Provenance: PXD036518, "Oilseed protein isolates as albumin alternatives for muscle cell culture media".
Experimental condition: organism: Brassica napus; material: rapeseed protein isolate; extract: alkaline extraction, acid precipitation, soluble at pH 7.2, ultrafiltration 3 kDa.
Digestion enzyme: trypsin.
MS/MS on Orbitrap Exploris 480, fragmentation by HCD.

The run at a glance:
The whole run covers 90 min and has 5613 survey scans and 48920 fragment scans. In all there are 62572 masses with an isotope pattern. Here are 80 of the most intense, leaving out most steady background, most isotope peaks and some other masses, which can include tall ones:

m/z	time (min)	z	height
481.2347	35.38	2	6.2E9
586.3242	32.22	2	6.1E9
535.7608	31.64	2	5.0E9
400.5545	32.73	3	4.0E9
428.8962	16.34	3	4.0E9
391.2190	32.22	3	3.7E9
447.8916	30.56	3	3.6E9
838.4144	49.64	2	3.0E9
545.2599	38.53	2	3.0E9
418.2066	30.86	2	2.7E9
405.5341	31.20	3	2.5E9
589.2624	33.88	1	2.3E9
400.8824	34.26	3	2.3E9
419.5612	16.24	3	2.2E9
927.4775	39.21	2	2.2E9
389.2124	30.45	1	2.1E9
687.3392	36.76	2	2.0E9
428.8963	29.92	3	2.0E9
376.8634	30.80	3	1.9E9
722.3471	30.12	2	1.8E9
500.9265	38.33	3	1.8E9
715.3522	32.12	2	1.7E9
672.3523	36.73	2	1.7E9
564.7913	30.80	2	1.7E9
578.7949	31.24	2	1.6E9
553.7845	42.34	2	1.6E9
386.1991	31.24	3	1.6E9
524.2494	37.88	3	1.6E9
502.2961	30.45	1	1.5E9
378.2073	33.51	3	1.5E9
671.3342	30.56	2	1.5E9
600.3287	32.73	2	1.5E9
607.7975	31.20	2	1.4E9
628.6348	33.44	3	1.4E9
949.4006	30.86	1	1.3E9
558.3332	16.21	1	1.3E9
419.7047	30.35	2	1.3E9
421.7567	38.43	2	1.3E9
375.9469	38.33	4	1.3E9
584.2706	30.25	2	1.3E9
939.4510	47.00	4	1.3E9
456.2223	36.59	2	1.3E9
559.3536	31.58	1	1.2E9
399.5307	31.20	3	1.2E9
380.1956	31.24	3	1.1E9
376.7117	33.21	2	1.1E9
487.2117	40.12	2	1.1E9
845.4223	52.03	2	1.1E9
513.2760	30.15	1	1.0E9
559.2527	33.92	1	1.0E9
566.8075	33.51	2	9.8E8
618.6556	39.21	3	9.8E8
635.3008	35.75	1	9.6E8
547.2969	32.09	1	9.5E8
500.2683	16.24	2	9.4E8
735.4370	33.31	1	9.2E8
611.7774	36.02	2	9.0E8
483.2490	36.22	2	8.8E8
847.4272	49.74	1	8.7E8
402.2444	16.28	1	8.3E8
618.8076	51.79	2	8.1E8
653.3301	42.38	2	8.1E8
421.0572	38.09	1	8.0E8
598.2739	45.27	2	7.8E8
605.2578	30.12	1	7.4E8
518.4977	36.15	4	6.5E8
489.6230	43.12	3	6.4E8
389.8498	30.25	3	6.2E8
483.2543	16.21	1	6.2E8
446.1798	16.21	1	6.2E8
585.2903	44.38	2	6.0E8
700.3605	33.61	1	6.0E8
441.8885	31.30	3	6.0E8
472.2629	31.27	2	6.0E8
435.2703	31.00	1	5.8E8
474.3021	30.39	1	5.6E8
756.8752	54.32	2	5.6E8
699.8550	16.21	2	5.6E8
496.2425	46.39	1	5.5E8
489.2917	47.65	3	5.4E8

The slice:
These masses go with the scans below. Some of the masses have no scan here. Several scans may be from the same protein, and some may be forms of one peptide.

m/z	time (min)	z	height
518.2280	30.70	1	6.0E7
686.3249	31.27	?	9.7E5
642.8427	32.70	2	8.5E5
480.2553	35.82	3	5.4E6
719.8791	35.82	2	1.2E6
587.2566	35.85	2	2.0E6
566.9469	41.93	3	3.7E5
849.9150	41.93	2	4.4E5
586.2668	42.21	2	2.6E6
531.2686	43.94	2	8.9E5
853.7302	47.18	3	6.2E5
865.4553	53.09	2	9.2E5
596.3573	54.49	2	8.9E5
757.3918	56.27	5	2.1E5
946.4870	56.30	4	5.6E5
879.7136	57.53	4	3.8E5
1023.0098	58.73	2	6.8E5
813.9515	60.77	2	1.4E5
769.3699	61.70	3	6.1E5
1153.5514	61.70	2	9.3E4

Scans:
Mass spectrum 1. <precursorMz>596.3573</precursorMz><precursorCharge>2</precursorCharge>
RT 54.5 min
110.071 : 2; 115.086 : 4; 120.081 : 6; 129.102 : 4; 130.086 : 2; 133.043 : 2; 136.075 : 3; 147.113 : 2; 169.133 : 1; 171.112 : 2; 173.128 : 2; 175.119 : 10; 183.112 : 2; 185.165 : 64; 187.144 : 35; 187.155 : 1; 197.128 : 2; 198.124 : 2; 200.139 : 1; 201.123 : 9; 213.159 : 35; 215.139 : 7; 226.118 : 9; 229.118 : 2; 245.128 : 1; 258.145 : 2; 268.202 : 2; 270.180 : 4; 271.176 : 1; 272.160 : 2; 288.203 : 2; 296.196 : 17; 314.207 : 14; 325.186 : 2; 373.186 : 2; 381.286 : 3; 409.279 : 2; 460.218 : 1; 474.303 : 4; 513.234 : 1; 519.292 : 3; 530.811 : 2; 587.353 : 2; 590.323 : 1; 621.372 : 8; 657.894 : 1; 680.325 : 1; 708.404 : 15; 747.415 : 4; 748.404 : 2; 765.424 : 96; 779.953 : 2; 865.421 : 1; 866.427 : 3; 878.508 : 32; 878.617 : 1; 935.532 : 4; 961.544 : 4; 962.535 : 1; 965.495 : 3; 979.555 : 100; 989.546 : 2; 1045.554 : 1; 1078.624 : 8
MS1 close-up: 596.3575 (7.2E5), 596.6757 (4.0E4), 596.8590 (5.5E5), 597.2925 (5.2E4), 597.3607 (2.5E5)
Peaks accounted for:
120.08 Imm-F
171.11 internal IG
173.13 internal VT-CO
175.12 y1
183.11 internal VT-H2O
185.17 a2
187.14 internal TI-CO
197.13 internal TI-H2O
201.12 internal VT
213.16 b2
215.14 internal TI
258.15 internal IGS
271.18 y2-NH3
272.16 internal TIG
288.20 y2
296.20 b3-H2O
314.21 b3
409.28 b4-H2O
474.30 y4
530.81 y10-H2O²⁺
587.35 precursor-H2O²⁺
621.37 y5
708.40 y6
747.42 y7-H2O
748.40 y7-NH3
765.42 y7
878.51 y8
961.54 y9-H2O
962.54 y9-NH3
979.56 y9
1078.62 y10
Best match: IVTIGSFSVIR
Match confidence: 99%
Source protein: MATH domain-containing protein (HID58_031967, A0ABQ8BWT5)

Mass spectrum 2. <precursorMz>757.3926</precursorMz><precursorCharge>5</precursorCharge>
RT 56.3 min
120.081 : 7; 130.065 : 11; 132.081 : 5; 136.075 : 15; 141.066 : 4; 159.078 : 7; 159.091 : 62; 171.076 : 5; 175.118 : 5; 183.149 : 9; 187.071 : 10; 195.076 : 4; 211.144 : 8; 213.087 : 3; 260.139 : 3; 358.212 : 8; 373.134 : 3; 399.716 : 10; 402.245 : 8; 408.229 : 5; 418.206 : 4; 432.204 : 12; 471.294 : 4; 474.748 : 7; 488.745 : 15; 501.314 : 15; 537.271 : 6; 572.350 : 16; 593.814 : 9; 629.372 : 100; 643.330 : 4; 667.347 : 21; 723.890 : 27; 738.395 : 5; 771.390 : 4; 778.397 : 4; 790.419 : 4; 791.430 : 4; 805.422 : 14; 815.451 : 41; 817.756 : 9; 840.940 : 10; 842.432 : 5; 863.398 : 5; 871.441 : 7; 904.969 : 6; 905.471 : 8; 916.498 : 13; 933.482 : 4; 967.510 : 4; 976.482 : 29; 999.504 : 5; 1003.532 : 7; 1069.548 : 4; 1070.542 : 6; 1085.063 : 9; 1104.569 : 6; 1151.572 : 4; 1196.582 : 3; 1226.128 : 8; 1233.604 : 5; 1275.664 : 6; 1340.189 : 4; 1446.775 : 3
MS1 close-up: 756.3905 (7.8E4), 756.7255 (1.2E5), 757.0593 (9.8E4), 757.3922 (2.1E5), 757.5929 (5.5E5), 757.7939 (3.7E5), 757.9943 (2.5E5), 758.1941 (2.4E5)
Peaks accounted for:
120.08 Imm-F
136.08 Imm-Y
159.08 a2
159.09 Imm-W
175.12 y1
183.15 internal IP-CO
187.07 b2
211.14 internal IP
358.21 internal PIF
373.13 b4
399.72 y7-NH3²⁺
402.25 y3
408.23 y7²⁺
432.20 b9²⁺
471.29 internal IPIF
488.75 b10²⁺
501.31 y4
537.27 b11²⁺
572.35 y5
593.81 b12²⁺
629.37 y6
667.35 b13²⁺
723.89 b14²⁺
805.42 b15²⁺
815.45 y7
817.76 b23³⁺
840.94 b16²⁺
863.40 b9
904.97 b17²⁺
905.47 b17²⁺+i
916.50 y8
933.48 b18²⁺
976.48 b10
1003.53 y9
1085.06 b20²⁺
1104.57 y10
1226.13 b23²⁺
1275.66 b24²⁺
1340.19 b25²⁺
1446.78 b14
Best match: GEGEGKPHAIPIFLYAQGFRPNAVETSTWGAVNLR
Match confidence: 99%
Source protein: a variant or close relative of MATH domain-containing protein (HID58_031967, A0ABQ8BWT5)

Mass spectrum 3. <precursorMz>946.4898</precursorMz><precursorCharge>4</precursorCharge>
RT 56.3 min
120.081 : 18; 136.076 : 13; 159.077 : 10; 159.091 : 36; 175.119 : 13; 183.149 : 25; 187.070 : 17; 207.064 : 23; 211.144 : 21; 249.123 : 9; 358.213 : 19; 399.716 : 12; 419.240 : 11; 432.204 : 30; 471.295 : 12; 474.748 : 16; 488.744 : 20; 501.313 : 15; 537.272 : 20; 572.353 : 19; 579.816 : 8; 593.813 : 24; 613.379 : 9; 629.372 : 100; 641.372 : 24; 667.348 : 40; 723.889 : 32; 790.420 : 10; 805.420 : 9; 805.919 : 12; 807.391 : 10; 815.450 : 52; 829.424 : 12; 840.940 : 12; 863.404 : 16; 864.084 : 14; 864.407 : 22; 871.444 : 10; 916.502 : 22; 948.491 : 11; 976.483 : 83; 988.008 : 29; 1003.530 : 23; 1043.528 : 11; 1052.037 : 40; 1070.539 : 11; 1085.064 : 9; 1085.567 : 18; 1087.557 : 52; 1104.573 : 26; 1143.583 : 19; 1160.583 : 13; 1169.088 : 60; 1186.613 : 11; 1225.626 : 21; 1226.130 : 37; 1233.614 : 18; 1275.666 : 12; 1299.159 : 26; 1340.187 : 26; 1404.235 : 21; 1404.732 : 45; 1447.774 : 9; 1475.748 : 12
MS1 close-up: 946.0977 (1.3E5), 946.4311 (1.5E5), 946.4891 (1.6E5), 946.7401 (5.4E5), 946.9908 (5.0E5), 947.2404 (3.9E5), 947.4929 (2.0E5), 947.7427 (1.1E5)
Same neutral mass as scan 2, in a different charge state and at about the same time. Recurring here: that scan's y1, y4, y5, y6, y7, y8, y9 and y10.
Peaks accounted for:
120.08 Imm-F
136.08 Imm-Y
159.08 a2
159.09 Imm-W
175.12 y1
183.15 internal IP-CO
187.07 b2
211.14 internal IP
358.21 internal PIF
399.72 y7-NH3²⁺
419.24 internal PHAI
432.20 b9²⁺
471.30 internal IPIF
488.74 b10²⁺
501.31 y4
537.27 b11²⁺
572.35 y5
593.81 b12²⁺
629.37 y6
667.35 b13²⁺
723.89 b14²⁺
805.42 b15²⁺
805.92 b15²⁺+i
815.45 y7
840.94 b16²⁺
863.40 b9
916.50 y8
948.49 a10
976.48 b10
988.01 y18²⁺
1003.53 y9
1043.53 y19-NH3²⁺
1052.04 y19²⁺
1085.06 b20²⁺
1085.57 b20²⁺+i
1087.56 y20²⁺
1104.57 y10
1160.58 y21-NH3²⁺
1169.09 y21²⁺
1186.61 b12
1225.63 y22²⁺
1226.13 b23²⁺
1233.61 y11
1275.67 b24²⁺
1299.16 y23²⁺
1340.19 b25²⁺
1404.24 y25²⁺
1404.73 y25²⁺+i
1475.75 b28-H2O²⁺
Best match: GEGEGKPHAIPIFLYAQGFRPNAVETSTWGAVNLR
Match confidence: 99%
Source protein: a variant or close relative of MATH domain-containing protein (HID58_031967, A0ABQ8BWT5)

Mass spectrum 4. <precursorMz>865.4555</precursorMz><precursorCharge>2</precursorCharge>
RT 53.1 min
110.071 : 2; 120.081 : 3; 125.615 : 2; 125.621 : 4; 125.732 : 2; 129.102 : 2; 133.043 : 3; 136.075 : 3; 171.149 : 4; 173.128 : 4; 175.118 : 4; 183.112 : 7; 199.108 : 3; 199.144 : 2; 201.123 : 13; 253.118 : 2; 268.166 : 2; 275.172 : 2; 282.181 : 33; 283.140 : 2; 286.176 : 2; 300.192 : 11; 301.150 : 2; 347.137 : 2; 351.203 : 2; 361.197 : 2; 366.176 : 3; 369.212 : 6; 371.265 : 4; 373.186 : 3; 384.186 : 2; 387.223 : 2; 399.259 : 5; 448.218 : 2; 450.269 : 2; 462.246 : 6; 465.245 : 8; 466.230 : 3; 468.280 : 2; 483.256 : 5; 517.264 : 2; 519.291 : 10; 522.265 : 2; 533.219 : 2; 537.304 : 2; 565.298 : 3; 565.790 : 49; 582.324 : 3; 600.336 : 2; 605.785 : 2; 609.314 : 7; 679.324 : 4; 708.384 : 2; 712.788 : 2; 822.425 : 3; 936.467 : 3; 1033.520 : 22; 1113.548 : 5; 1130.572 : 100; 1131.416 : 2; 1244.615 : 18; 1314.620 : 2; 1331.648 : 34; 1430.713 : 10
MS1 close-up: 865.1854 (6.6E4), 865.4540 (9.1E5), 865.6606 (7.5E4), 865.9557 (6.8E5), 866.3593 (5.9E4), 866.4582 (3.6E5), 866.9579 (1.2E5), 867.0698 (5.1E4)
Peaks accounted for:
120.08 Imm-F
171.15 internal VV-CO
173.13 a2
175.12 y1
183.11 b2-H2O
199.14 internal VV
201.12 b2
268.17 internal VVS-H2O
282.18 b3-H2O
283.14 internal VSN-H2O
286.18 internal VVS
300.19 b3
301.15 internal VSN
361.20 y2
371.27 a4
387.22 internal TVVS
399.26 b4
462.25 y3
468.28 b5-H2O
517.26 y8²⁺
522.27 internal PPNNV
565.79 y9²⁺
582.32 b6-H2O
600.34 b6
609.31 y4
708.38 y5
822.43 y6
936.47 y7
1033.52 y8
1113.55 y9-NH3
1130.57 y9
1244.62 y10
1314.62 y11-NH3
1331.65 y11
1430.71 y12
Best match: VTVVSNPPNNVFTWR
Match confidence: 99%
Source protein: a variant or close relative of MATH domain-containing protein (HID58_031967, A0ABQ8BWT5)

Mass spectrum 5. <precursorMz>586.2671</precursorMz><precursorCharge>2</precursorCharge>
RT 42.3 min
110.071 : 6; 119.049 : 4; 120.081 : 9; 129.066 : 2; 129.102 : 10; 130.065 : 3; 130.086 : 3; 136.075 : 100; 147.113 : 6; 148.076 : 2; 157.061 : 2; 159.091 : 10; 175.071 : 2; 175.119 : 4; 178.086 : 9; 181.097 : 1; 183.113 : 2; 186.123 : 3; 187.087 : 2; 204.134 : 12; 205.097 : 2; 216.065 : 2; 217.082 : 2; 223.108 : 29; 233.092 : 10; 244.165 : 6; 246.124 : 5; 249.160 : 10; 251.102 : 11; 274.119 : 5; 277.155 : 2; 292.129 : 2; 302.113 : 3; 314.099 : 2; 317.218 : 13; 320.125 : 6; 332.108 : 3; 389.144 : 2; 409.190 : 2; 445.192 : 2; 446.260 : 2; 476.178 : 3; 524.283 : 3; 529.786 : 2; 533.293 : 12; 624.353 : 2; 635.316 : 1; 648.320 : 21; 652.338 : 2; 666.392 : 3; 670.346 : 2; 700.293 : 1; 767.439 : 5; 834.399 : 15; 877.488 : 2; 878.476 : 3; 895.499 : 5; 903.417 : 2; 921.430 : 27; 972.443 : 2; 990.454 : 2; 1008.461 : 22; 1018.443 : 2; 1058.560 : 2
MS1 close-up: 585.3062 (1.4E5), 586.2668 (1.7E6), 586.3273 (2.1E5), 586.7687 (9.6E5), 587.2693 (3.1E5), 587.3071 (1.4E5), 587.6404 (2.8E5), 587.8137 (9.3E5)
Peaks accounted for:
129.10 y1-H2O
130.09 y1-NH3
136.08 Imm-Y
147.11 y1
157.06 internal SS-H2O
159.09 Imm-W
175.07 internal SS
186.12 y2-H2O
204.13 y2
217.08 internal SE
223.11 a2
233.09 b2-H2O
246.12 internal SW-CO
251.10 b2
274.12 internal SW
302.11 internal WD
314.10 internal DSE-H2O
317.22 y3
320.13 b3-H2O
332.11 internal DSE
389.14 internal SWD
409.19 y7-NH3²⁺
445.19 internal DSEL
446.26 y4
476.18 internal SSWD
533.29 y5
648.32 y6
834.40 y7
903.42 y8-H2O
921.43 y8
990.45 y9-H2O
1008.46 y9
Best match: YSSWDSELGK
Match confidence: 99%
Source protein: Xylose isomerase (BnaC09g32660D, A0A078GKV7)

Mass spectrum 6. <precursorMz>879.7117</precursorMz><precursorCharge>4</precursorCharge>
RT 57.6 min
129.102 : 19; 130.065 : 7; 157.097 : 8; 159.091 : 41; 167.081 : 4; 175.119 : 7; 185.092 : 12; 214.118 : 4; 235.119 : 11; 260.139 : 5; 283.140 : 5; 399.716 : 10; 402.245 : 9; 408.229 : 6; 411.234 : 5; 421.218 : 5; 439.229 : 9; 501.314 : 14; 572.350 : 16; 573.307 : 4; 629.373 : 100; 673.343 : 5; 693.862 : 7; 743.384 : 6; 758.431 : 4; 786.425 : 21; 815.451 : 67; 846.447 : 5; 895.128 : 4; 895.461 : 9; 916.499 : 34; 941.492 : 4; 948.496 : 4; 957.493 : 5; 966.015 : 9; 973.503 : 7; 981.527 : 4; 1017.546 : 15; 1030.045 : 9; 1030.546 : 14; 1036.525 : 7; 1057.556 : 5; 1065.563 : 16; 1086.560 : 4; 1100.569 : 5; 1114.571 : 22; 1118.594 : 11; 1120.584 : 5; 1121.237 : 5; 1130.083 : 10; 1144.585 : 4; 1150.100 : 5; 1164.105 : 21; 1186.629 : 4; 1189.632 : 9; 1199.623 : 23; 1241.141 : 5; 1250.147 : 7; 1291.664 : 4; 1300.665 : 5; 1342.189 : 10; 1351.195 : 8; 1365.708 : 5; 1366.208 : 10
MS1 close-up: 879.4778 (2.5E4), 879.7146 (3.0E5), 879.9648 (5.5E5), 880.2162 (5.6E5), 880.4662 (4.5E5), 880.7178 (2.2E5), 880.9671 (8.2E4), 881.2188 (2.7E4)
Peaks accounted for:
129.10 a2
157.10 b2
159.09 Imm-W
175.12 y1
214.12 b3
235.12 internal PH
283.14 internal PNA
399.72 y7-NH3²⁺
402.25 y3
408.23 y7²⁺
411.23 a6
421.22 b6-H2O
439.23 b6
501.31 y4
572.35 y5
629.37 y6
673.34 b8
693.86 b14²⁺
743.38 b22³⁺
758.43 a9
786.43 b9
815.45 y7
895.46 b18²⁺
916.50 y8
948.50 y26³⁺
957.49 y18-NH3²⁺
966.02 y18²⁺
973.50 b19²⁺
1017.55 y9
1030.05 y19²⁺
1030.55 b11
1065.56 y20²⁺
1114.57 b22²⁺
1118.59 y10
1120.58 y32³⁺
1130.08 y21²⁺
1144.59 b12
1164.11 b23²⁺
1186.63 y22²⁺
1189.63 y11
1199.62 b24²⁺
1241.14 b25-H2O²⁺
1250.15 b25²⁺
1291.66 b26-H2O²⁺
1300.67 b26²⁺
1342.19 b27-H2O²⁺
1351.20 b27²⁺
1365.71 y25²⁺
1366.21 y25²⁺+i
Best match: GVGPGAPHLPFNLEAQGFRPNAVATTTWGAVNLR
Match confidence: 99%
Source protein: a variant or close relative of MATH domain-containing protein (HID58_031967, A0ABQ8BWT5)

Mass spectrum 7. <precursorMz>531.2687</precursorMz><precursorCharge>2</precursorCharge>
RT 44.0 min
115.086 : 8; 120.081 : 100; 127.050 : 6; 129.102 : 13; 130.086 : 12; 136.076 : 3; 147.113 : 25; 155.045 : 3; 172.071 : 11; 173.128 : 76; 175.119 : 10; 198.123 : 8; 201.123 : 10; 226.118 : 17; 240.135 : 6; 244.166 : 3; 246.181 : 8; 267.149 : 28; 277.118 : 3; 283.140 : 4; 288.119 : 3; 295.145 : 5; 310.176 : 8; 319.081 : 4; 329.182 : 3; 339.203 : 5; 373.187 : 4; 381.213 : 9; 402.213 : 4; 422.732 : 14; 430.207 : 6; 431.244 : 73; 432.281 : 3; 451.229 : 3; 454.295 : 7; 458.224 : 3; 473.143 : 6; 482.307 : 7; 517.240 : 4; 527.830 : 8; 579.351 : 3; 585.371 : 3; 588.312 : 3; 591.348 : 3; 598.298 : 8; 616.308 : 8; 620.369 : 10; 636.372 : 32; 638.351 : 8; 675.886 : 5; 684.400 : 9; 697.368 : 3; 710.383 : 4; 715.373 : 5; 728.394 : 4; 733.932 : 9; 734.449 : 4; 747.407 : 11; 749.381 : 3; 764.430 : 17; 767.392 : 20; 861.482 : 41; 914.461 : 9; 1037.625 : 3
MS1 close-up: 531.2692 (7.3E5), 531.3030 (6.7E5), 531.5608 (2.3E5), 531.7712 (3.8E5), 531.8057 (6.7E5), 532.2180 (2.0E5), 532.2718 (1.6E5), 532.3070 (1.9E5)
Peaks accounted for:
120.08 Imm-F
129.10 y1-H2O
130.09 y1-NH3
136.08 Imm-Y
147.11 y1
267.15 a2
288.12 internal ESA
295.15 b2
310.18 y2
329.18 internal SAVA
381.21 y3
638.35 y6
749.38 y7-H2O
767.39 y7
914.46 y8
Best match: FFESAVAYK
Match confidence: 99%
Source protein: Xylose isomerase (BnaC09g32660D, A0A078GKV7)

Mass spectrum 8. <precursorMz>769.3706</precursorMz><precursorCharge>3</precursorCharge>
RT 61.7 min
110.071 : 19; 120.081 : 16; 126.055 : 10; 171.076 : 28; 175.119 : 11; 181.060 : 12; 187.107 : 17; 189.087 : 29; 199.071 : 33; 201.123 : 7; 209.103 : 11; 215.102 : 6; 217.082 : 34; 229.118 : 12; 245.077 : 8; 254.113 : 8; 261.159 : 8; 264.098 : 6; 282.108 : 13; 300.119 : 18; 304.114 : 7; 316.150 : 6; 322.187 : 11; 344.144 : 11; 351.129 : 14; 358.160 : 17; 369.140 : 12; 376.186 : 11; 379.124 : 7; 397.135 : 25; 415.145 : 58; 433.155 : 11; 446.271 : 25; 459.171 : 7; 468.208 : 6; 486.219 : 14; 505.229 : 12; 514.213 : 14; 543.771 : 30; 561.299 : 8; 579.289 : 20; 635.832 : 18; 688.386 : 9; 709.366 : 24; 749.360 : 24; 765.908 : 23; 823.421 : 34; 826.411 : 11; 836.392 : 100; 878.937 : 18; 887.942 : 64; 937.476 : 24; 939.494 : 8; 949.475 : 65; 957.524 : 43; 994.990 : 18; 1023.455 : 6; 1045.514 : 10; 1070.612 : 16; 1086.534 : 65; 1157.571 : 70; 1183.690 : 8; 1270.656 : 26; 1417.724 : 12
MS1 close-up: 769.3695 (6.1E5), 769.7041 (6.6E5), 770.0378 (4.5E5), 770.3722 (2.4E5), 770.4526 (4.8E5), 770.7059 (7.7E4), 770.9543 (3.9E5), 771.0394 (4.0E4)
Peaks accounted for:
110.07 Imm-H
120.08 Imm-F
175.12 y1
187.11 internal DV-CO
189.09 a2
199.07 b2-H2O
201.12 internal IS
209.10 internal AH
215.10 internal DV
217.08 b2
229.12 internal VE
245.08 internal ED
261.16 internal LF
300.12 b3-H2O
304.11 internal STD
316.15 internal TDV
322.19 internal IAH
344.14 internal DVE
358.16 internal EDL
376.19 internal DLF
415.15 b4-H2O
433.16 b4
446.27 y4
459.17 internal DVED
505.23 internal EDLF
514.21 b5-H2O
543.77 y10²⁺
561.30 y5
579.29 y11²⁺
635.83 y12²⁺
709.37 y13²⁺
749.36 y7
765.91 y14²⁺
823.42 y15²⁺
836.39 y8
878.94 y16-H2O²⁺
887.94 y16²⁺
937.48 y17²⁺
949.48 y9
994.99 y18²⁺
1045.51 y19²⁺
1086.53 y10
1157.57 y11
1270.66 y12
1417.72 y13
Best match: ESTDVEDLFIAHISGMDTVAR
Match confidence: 99%
Source protein: Xylose isomerase (BnaC09g32660D, A0A078GKV7)

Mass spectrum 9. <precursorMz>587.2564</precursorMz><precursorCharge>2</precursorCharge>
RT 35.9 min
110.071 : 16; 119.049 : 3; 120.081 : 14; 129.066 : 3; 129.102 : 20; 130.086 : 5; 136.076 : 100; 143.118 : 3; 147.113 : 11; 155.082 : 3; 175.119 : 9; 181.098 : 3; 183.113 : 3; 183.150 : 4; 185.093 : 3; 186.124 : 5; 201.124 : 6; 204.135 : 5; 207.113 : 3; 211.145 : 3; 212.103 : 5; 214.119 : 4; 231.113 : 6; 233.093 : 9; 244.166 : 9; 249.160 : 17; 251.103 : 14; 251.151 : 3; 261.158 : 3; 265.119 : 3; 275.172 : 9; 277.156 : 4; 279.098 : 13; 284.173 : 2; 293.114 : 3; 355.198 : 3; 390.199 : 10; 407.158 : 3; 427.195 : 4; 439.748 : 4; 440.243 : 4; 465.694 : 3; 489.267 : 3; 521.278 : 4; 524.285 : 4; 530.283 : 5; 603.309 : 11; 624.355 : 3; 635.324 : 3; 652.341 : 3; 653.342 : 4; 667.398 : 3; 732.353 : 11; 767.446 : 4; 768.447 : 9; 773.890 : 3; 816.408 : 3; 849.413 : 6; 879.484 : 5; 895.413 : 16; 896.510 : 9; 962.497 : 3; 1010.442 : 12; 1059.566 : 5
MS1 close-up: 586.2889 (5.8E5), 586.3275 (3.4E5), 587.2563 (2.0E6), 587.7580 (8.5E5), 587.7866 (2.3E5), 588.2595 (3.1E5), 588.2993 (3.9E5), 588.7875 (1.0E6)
Peaks accounted for:
129.07 internal AG
129.10 y1-H2O
130.09 y1-NH3
136.08 Imm-Y
147.11 y1
186.12 y2-H2O
204.14 y2
214.12 internal NV
251.10 a2
265.12 internal YE-CO
275.17 y3
279.10 b2
293.11 internal YE
390.20 y4
407.16 internal YEN
489.27 y5
603.31 y6
732.35 y7
895.41 y8
1010.44 y9
Best match: YDYENVDAGK
Match confidence: 99%
Source protein: phosphoglucomutase (alpha-D-glucose-1,6-bisphosphate-dependent) (HID58_081574, A0ABQ7Y842)

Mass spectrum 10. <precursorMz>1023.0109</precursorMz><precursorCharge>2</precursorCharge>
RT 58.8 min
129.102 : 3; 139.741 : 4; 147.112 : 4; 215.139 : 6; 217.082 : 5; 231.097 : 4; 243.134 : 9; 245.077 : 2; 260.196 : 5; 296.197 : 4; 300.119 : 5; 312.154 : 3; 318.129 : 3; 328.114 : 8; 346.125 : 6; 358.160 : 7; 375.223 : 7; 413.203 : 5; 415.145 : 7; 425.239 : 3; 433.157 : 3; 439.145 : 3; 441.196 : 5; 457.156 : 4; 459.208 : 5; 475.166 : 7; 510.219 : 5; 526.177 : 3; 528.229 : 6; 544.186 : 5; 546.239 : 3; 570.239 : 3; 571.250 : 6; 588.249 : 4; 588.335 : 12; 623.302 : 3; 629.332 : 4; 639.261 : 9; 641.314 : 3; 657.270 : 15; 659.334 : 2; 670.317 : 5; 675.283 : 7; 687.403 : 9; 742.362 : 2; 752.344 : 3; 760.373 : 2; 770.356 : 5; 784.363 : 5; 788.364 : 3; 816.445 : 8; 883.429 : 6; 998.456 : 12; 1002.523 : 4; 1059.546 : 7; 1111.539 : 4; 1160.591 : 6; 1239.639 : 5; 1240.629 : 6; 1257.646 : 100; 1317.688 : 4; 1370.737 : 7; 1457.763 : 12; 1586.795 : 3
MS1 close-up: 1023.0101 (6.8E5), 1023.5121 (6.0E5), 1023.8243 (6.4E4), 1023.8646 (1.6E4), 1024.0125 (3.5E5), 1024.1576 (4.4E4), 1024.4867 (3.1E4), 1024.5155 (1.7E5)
Peaks accounted for:
129.10 y1-H2O
147.11 y1
215.14 a2
217.08 internal DT
231.10 internal TE
243.13 b2
245.08 internal ED
260.20 y2
300.12 internal TES-H2O
318.13 internal TES
328.11 internal EDT-H2O
346.13 internal EDT
358.16 b3
375.22 y3
433.16 internal DTES
441.20 b4-H2O
459.21 b4
475.17 internal EDTE
570.24 b5-H2O
571.25 internal PTGWE
588.25 b5
588.34 y5
629.33 y11²⁺
657.27 b6-H2O
670.32 internal PTGWEV
675.28 b6
687.40 y6
760.37 a7
770.36 b7-H2O
788.36 b7
816.45 y7
1002.52 y8
1059.55 y9
1160.59 y10
1239.64 y11-H2O
1240.63 y11-NH3
1257.65 y11
1370.74 y12
1457.76 y13
1586.80 y14
Best match: IEDTESLPTGWEVNVDLK
Match confidence: 99%
Source protein: a variant or close relative of MATH domain-containing protein (HID58_031967, A0ABQ8BWT5)

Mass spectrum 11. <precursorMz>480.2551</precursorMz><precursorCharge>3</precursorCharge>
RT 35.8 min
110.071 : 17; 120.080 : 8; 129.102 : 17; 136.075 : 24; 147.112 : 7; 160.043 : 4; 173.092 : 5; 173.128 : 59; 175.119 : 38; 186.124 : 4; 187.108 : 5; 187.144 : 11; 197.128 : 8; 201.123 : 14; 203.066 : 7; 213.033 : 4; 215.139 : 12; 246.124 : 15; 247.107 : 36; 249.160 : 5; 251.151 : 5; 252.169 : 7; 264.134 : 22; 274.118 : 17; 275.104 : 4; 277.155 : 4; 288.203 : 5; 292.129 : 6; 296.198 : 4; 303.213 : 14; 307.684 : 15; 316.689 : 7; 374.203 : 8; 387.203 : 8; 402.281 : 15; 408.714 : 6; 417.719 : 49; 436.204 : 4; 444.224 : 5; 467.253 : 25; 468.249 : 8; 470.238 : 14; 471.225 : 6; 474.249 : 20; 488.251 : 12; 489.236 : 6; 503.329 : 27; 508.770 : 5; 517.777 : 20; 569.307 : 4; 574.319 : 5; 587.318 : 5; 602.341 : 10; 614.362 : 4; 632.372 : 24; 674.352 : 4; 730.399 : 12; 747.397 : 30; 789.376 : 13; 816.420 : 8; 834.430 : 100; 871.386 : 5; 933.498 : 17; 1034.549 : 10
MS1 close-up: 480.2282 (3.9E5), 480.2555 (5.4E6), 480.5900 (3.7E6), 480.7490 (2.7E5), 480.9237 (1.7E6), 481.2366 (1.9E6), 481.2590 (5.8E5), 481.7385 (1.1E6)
Peaks accounted for:
136.08 Imm-Y
173.13 internal TV-CO
175.12 y1
187.11 internal VS
187.14 internal LT-CO
197.13 internal LT-H2O
201.12 internal TV
203.07 internal SD
215.14 internal LT
249.16 internal YL-CO
252.17 y4²⁺
264.13 a2
274.12 b2-H2O
275.10 b2-NH3
277.16 internal YL
292.13 b2
303.21 y2
307.68 y5-H2O²⁺
316.69 y5²⁺
374.20 y6²⁺
387.20 b3-H2O
402.28 y3
408.71 y7-H2O²⁺
417.72 y7²⁺
467.25 y8²⁺
474.25 precursor-H2O³⁺
488.25 b4-H2O
489.24 b4-NH3
503.33 y4
508.77 y9-H2O²⁺
517.78 y9²⁺
574.32 y10²⁺
587.32 b5-H2O
614.36 y5-H2O
632.37 y5
674.35 b6-H2O
747.40 y6
789.38 b7-H2O
816.42 y7-H2O
834.43 y7
933.50 y8
1034.55 y9
Best match: QYLTVSDETVKR
Match confidence: 99%
Source protein: MATH domain-containing protein (HID58_031967, A0ABQ8BWT5)

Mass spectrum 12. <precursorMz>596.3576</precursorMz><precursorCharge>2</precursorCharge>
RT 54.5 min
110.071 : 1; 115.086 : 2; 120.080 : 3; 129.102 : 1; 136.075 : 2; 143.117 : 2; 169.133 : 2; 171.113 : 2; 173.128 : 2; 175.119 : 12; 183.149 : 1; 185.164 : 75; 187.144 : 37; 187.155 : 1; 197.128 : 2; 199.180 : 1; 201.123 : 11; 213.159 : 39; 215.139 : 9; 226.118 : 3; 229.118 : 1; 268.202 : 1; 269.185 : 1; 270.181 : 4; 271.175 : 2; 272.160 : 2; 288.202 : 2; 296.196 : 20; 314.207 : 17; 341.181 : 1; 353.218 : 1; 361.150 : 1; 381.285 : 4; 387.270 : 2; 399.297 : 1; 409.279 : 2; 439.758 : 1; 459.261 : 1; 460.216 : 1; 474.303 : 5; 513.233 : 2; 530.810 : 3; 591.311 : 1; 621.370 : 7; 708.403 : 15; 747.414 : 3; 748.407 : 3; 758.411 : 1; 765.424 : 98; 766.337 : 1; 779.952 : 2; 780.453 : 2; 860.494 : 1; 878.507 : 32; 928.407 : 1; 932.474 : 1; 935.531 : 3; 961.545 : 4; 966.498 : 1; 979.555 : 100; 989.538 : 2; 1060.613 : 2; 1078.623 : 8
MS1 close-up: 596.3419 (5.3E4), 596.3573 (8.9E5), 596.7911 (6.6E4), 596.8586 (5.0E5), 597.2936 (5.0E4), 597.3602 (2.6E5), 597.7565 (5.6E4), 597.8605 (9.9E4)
Same precursor as scan 1 and at about the same time. Shared peaks include scan 1's y2, y4, y5, y6, y7, y8, y9 and y10.
Peaks accounted for:
120.08 Imm-F
143.12 internal IG-CO
171.11 internal IG
173.13 internal VT-CO
175.12 y1
185.16 a2
187.14 internal TI-CO
197.13 internal TI-H2O
201.12 internal VT
213.16 b2
215.14 internal TI
271.18 y2-NH3
272.16 internal TIG
288.20 y2
296.20 b3-H2O
314.21 b3
387.27 y3
409.28 b4-H2O
439.76 y8²⁺
474.30 y4
530.81 y10-H2O²⁺
621.37 y5
708.40 y6
747.41 y7-H2O
765.42 y7
860.49 y8-H2O
878.51 y8
961.55 y9-H2O
979.56 y9
1060.61 y10-H2O
1078.62 y10
Best match: IVTIGSFSVIR
Match confidence: 99%
Source protein: MATH domain-containing protein (HID58_031967, A0ABQ8BWT5)

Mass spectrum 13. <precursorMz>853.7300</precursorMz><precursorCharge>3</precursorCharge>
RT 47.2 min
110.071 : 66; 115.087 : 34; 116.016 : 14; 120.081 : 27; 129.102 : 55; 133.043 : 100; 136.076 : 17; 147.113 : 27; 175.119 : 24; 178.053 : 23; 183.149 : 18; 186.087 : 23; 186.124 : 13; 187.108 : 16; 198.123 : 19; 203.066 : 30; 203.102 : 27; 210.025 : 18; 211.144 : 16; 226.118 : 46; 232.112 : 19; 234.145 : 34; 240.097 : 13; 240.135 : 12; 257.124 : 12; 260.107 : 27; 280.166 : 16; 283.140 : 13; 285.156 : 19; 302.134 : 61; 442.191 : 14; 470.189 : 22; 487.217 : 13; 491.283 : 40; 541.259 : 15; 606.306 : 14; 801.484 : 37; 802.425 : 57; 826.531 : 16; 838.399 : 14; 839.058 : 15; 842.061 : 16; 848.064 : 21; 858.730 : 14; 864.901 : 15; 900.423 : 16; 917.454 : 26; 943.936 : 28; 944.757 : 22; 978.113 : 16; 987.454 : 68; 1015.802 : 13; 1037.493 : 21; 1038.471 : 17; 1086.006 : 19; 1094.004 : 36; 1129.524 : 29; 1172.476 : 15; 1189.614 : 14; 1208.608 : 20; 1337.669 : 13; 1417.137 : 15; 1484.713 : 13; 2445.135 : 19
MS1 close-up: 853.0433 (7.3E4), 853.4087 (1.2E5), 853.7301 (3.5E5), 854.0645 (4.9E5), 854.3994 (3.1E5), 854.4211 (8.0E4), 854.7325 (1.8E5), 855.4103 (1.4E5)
Peaks accounted for:
120.08 Imm-F
129.10 y1-H2O
136.08 Imm-Y
147.11 y1
203.07 b2
234.15 y2
285.16 internal VAN
302.13 b3
470.19 b5-NH3
487.22 b5
491.28 y5
606.31 y6
802.43 y8
848.06 precursor-NH3³⁺
864.90 y15²⁺
900.42 y16²⁺
917.45 y9
943.94 y17²⁺
987.45 y18²⁺
1094.00 y20²⁺
1129.52 y21²⁺
1208.61 y11
1337.67 y12
1484.71 y13
Best match: SDVANVSSADEFEYKDPVDGSISK
Match confidence: 99%
Source protein: phosphoglucomutase (alpha-D-glucose-1,6-bisphosphate-dependent) (HID58_081574, A0ABQ7Y842)

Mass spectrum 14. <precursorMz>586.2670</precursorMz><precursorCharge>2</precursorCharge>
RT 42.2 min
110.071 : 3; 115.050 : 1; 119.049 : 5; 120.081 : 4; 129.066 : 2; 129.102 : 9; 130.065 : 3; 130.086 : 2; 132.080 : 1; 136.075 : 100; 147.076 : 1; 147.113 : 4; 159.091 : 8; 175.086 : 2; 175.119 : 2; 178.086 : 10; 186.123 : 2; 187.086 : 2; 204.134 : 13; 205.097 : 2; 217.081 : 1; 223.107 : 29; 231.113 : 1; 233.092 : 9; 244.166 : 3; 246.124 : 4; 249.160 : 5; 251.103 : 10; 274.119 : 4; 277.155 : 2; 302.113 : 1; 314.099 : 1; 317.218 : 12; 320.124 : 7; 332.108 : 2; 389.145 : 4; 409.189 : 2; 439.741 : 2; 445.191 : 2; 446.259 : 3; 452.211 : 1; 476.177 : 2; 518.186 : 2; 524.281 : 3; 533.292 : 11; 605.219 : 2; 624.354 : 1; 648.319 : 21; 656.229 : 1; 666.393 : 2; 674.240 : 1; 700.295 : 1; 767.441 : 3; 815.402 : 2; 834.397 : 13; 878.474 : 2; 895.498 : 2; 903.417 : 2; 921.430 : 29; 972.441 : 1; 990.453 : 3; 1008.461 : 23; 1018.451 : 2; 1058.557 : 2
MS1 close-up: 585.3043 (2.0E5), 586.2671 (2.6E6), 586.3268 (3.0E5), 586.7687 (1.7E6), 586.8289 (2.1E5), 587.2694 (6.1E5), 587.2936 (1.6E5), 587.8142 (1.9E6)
The same precursor as scan 5 and at about the same time. The peaks in common include that scan's y2, y3, y4, y5, y6, y7, y8 and y9.
Peaks accounted for:
129.10 y1-H2O
130.09 y1-NH3
136.08 Imm-Y
147.11 y1
159.09 Imm-W
186.12 y2-H2O
204.13 y2
217.08 internal SE
223.11 a2
233.09 b2-H2O
246.12 internal SW-CO
251.10 b2
274.12 internal SW
302.11 internal WD
314.10 internal DSE-H2O
317.22 y3
320.12 b3-H2O
332.11 internal DSE
389.15 internal SWD
409.19 y7-NH3²⁺
445.19 internal DSEL
446.26 y4
452.21 y8-H2O²⁺
476.18 internal SSWD
518.19 internal WDSE
533.29 y5
648.32 y6
834.40 y7
903.42 y8-H2O
921.43 y8
990.45 y9-H2O
1008.46 y9
Best match: YSSWDSELGK
Match confidence: 99%
Source protein: Xylose isomerase (BnaC09g32660D, A0A078GKV7)

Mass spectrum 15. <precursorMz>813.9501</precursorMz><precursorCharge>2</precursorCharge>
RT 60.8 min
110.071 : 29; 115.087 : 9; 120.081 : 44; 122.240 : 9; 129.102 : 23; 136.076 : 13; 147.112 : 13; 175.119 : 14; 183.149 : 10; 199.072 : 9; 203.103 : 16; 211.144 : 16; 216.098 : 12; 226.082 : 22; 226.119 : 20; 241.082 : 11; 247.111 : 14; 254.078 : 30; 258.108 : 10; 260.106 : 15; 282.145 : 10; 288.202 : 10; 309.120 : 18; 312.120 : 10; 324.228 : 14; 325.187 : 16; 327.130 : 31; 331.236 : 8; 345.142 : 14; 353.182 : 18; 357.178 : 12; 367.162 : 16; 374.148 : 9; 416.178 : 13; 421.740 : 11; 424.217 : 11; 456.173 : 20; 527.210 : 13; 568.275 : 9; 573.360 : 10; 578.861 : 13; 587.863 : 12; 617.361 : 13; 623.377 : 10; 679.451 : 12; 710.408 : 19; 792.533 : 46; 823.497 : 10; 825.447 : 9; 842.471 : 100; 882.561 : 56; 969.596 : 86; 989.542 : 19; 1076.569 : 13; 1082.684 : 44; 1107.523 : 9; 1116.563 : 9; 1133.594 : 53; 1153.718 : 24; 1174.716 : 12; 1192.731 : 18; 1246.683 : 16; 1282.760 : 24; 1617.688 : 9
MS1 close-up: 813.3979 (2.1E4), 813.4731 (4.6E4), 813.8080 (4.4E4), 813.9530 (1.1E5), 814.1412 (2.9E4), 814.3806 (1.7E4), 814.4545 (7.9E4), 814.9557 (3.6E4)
Peaks accounted for:
129.10 y1-H2O
147.11 y1
199.07 b2-H2O
327.13 b3-H2O
331.24 y3
345.14 b3
416.18 internal SQEA
456.17 b4-H2O
527.21 b5-H2O
573.36 y5
623.38 internal PLVEIA
882.56 y8
969.60 y9
1082.68 y10
1153.72 y11
1282.76 y12
Best match: ESQEALSPLVEIALK
Match confidence: 99%
Source protein: phosphoglucomutase (alpha-D-glucose-1,6-bisphosphate-dependent) (HID58_081574, A0ABQ7Y842)

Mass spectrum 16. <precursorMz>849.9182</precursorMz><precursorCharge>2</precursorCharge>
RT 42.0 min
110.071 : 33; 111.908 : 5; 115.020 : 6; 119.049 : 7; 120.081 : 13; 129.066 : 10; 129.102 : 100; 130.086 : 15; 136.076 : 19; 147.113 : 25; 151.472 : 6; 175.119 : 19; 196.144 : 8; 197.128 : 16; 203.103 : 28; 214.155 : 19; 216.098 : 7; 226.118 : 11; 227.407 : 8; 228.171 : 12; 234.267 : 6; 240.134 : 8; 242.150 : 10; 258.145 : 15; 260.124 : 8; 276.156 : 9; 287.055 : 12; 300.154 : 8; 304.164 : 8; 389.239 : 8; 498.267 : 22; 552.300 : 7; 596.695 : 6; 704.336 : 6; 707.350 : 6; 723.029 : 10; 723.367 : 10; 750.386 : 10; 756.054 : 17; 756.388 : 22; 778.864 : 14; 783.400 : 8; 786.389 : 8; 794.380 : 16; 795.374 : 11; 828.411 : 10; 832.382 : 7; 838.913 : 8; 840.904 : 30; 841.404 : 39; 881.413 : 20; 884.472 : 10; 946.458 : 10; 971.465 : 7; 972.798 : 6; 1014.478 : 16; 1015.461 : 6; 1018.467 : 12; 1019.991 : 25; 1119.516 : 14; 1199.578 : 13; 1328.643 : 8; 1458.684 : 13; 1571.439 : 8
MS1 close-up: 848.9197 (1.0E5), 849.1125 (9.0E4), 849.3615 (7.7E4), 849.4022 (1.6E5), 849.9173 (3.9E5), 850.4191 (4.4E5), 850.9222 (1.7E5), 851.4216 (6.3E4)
Peaks accounted for:
120.08 Imm-F
129.10 y1-H2O
130.09 y1-NH3
136.08 Imm-Y
147.11 y1
214.16 a2
242.15 b2
258.15 y2-H2O
276.16 y2
389.24 y3
552.30 y4
756.39 b7
828.41 y6
840.90 precursor-H2O²⁺
841.40 precursor-NH3²⁺
1014.48 y8
1018.47 b9
1199.58 y10
1328.64 y11
Best match: QIEEGKADFEYLEK
Match confidence: 99%
Source protein: Xylose isomerase (BnaC09g32660D, A0A078GKV7)

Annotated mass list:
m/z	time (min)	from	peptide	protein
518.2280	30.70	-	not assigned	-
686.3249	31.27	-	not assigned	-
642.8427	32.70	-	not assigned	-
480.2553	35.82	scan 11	QYLTVSDETVKR	MATH domain-containing protein (A0ABQ8BWT5)
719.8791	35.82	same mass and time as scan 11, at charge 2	QYLTVSDETVKR	MATH domain-containing protein (A0ABQ8BWT5)
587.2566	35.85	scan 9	YDYENVDAGK	phosphoglucomutase (alpha-D-glucose-1,6-bisphosphate-dependent) (A0ABQ7Y842)
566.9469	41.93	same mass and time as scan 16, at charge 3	QIEEGKADFEYLEK	Xylose isomerase (A0A078GKV7)
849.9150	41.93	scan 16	QIEEGKADFEYLEK	Xylose isomerase (A0A078GKV7)
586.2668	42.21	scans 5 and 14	YSSWDSELGK	Xylose isomerase (A0A078GKV7)
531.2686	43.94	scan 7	FFESAVAYK	Xylose isomerase (A0A078GKV7)
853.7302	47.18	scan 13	SDVANVSSADEFEYKDPVDGSISK	phosphoglucomutase (alpha-D-glucose-1,6-bisphosphate-dependent) (A0ABQ7Y842)
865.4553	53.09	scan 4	VTVVSNPPNNVFTWR	a variant or close relative of MATH domain-containing protein (A0ABQ8BWT5)
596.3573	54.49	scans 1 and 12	IVTIGSFSVIR	MATH domain-containing protein (A0ABQ8BWT5)
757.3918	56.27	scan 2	GEGEGKPHAIPIFLYAQGFRPNAVETSTWGAVNLR	a variant or close relative of MATH domain-containing protein (A0ABQ8BWT5)
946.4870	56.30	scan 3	GEGEGKPHAIPIFLYAQGFRPNAVETSTWGAVNLR	a variant or close relative of MATH domain-containing protein (A0ABQ8BWT5)
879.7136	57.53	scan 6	GVGPGAPHLPFNLEAQGFRPNAVATTTWGAVNLR	a variant or close relative of MATH domain-containing protein (A0ABQ8BWT5)
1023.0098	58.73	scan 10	IEDTESLPTGWEVNVDLK	a variant or close relative of MATH domain-containing protein (A0ABQ8BWT5)
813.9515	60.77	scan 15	ESQEALSPLVEIALK	phosphoglucomutase (alpha-D-glucose-1,6-bisphosphate-dependent) (A0ABQ7Y842)
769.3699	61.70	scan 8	ESTDVEDLFIAHISGMDTVAR	Xylose isomerase (A0A078GKV7)
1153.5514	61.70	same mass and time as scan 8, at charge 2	ESTDVEDLFIAHISGMDTVAR	Xylose isomerase (A0A078GKV7)

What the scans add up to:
- Scans 1, 2, 3, 4, 6, 10, 11 and 12: 6 peptides of MATH domain-containing protein (HID58_031967, A0ABQ8BWT5) or of its close relatives.
- Scans 5, 7, 8, 14 and 16: 4 peptides of Xylose isomerase (BnaC09g32660D, A0A078GKV7). These scans cover residues 267-275, 400-420 and 442-465 of its 491 residues.
- Scans 9, 13 and 15: 3 peptides of phosphoglucomutase (alpha-D-glucose-1,6-bisphosphate-dependent) (HID58_081574, A0ABQ7Y842). These scans cover residues 485-494, 521-544 and 589-603 of its 620 residues.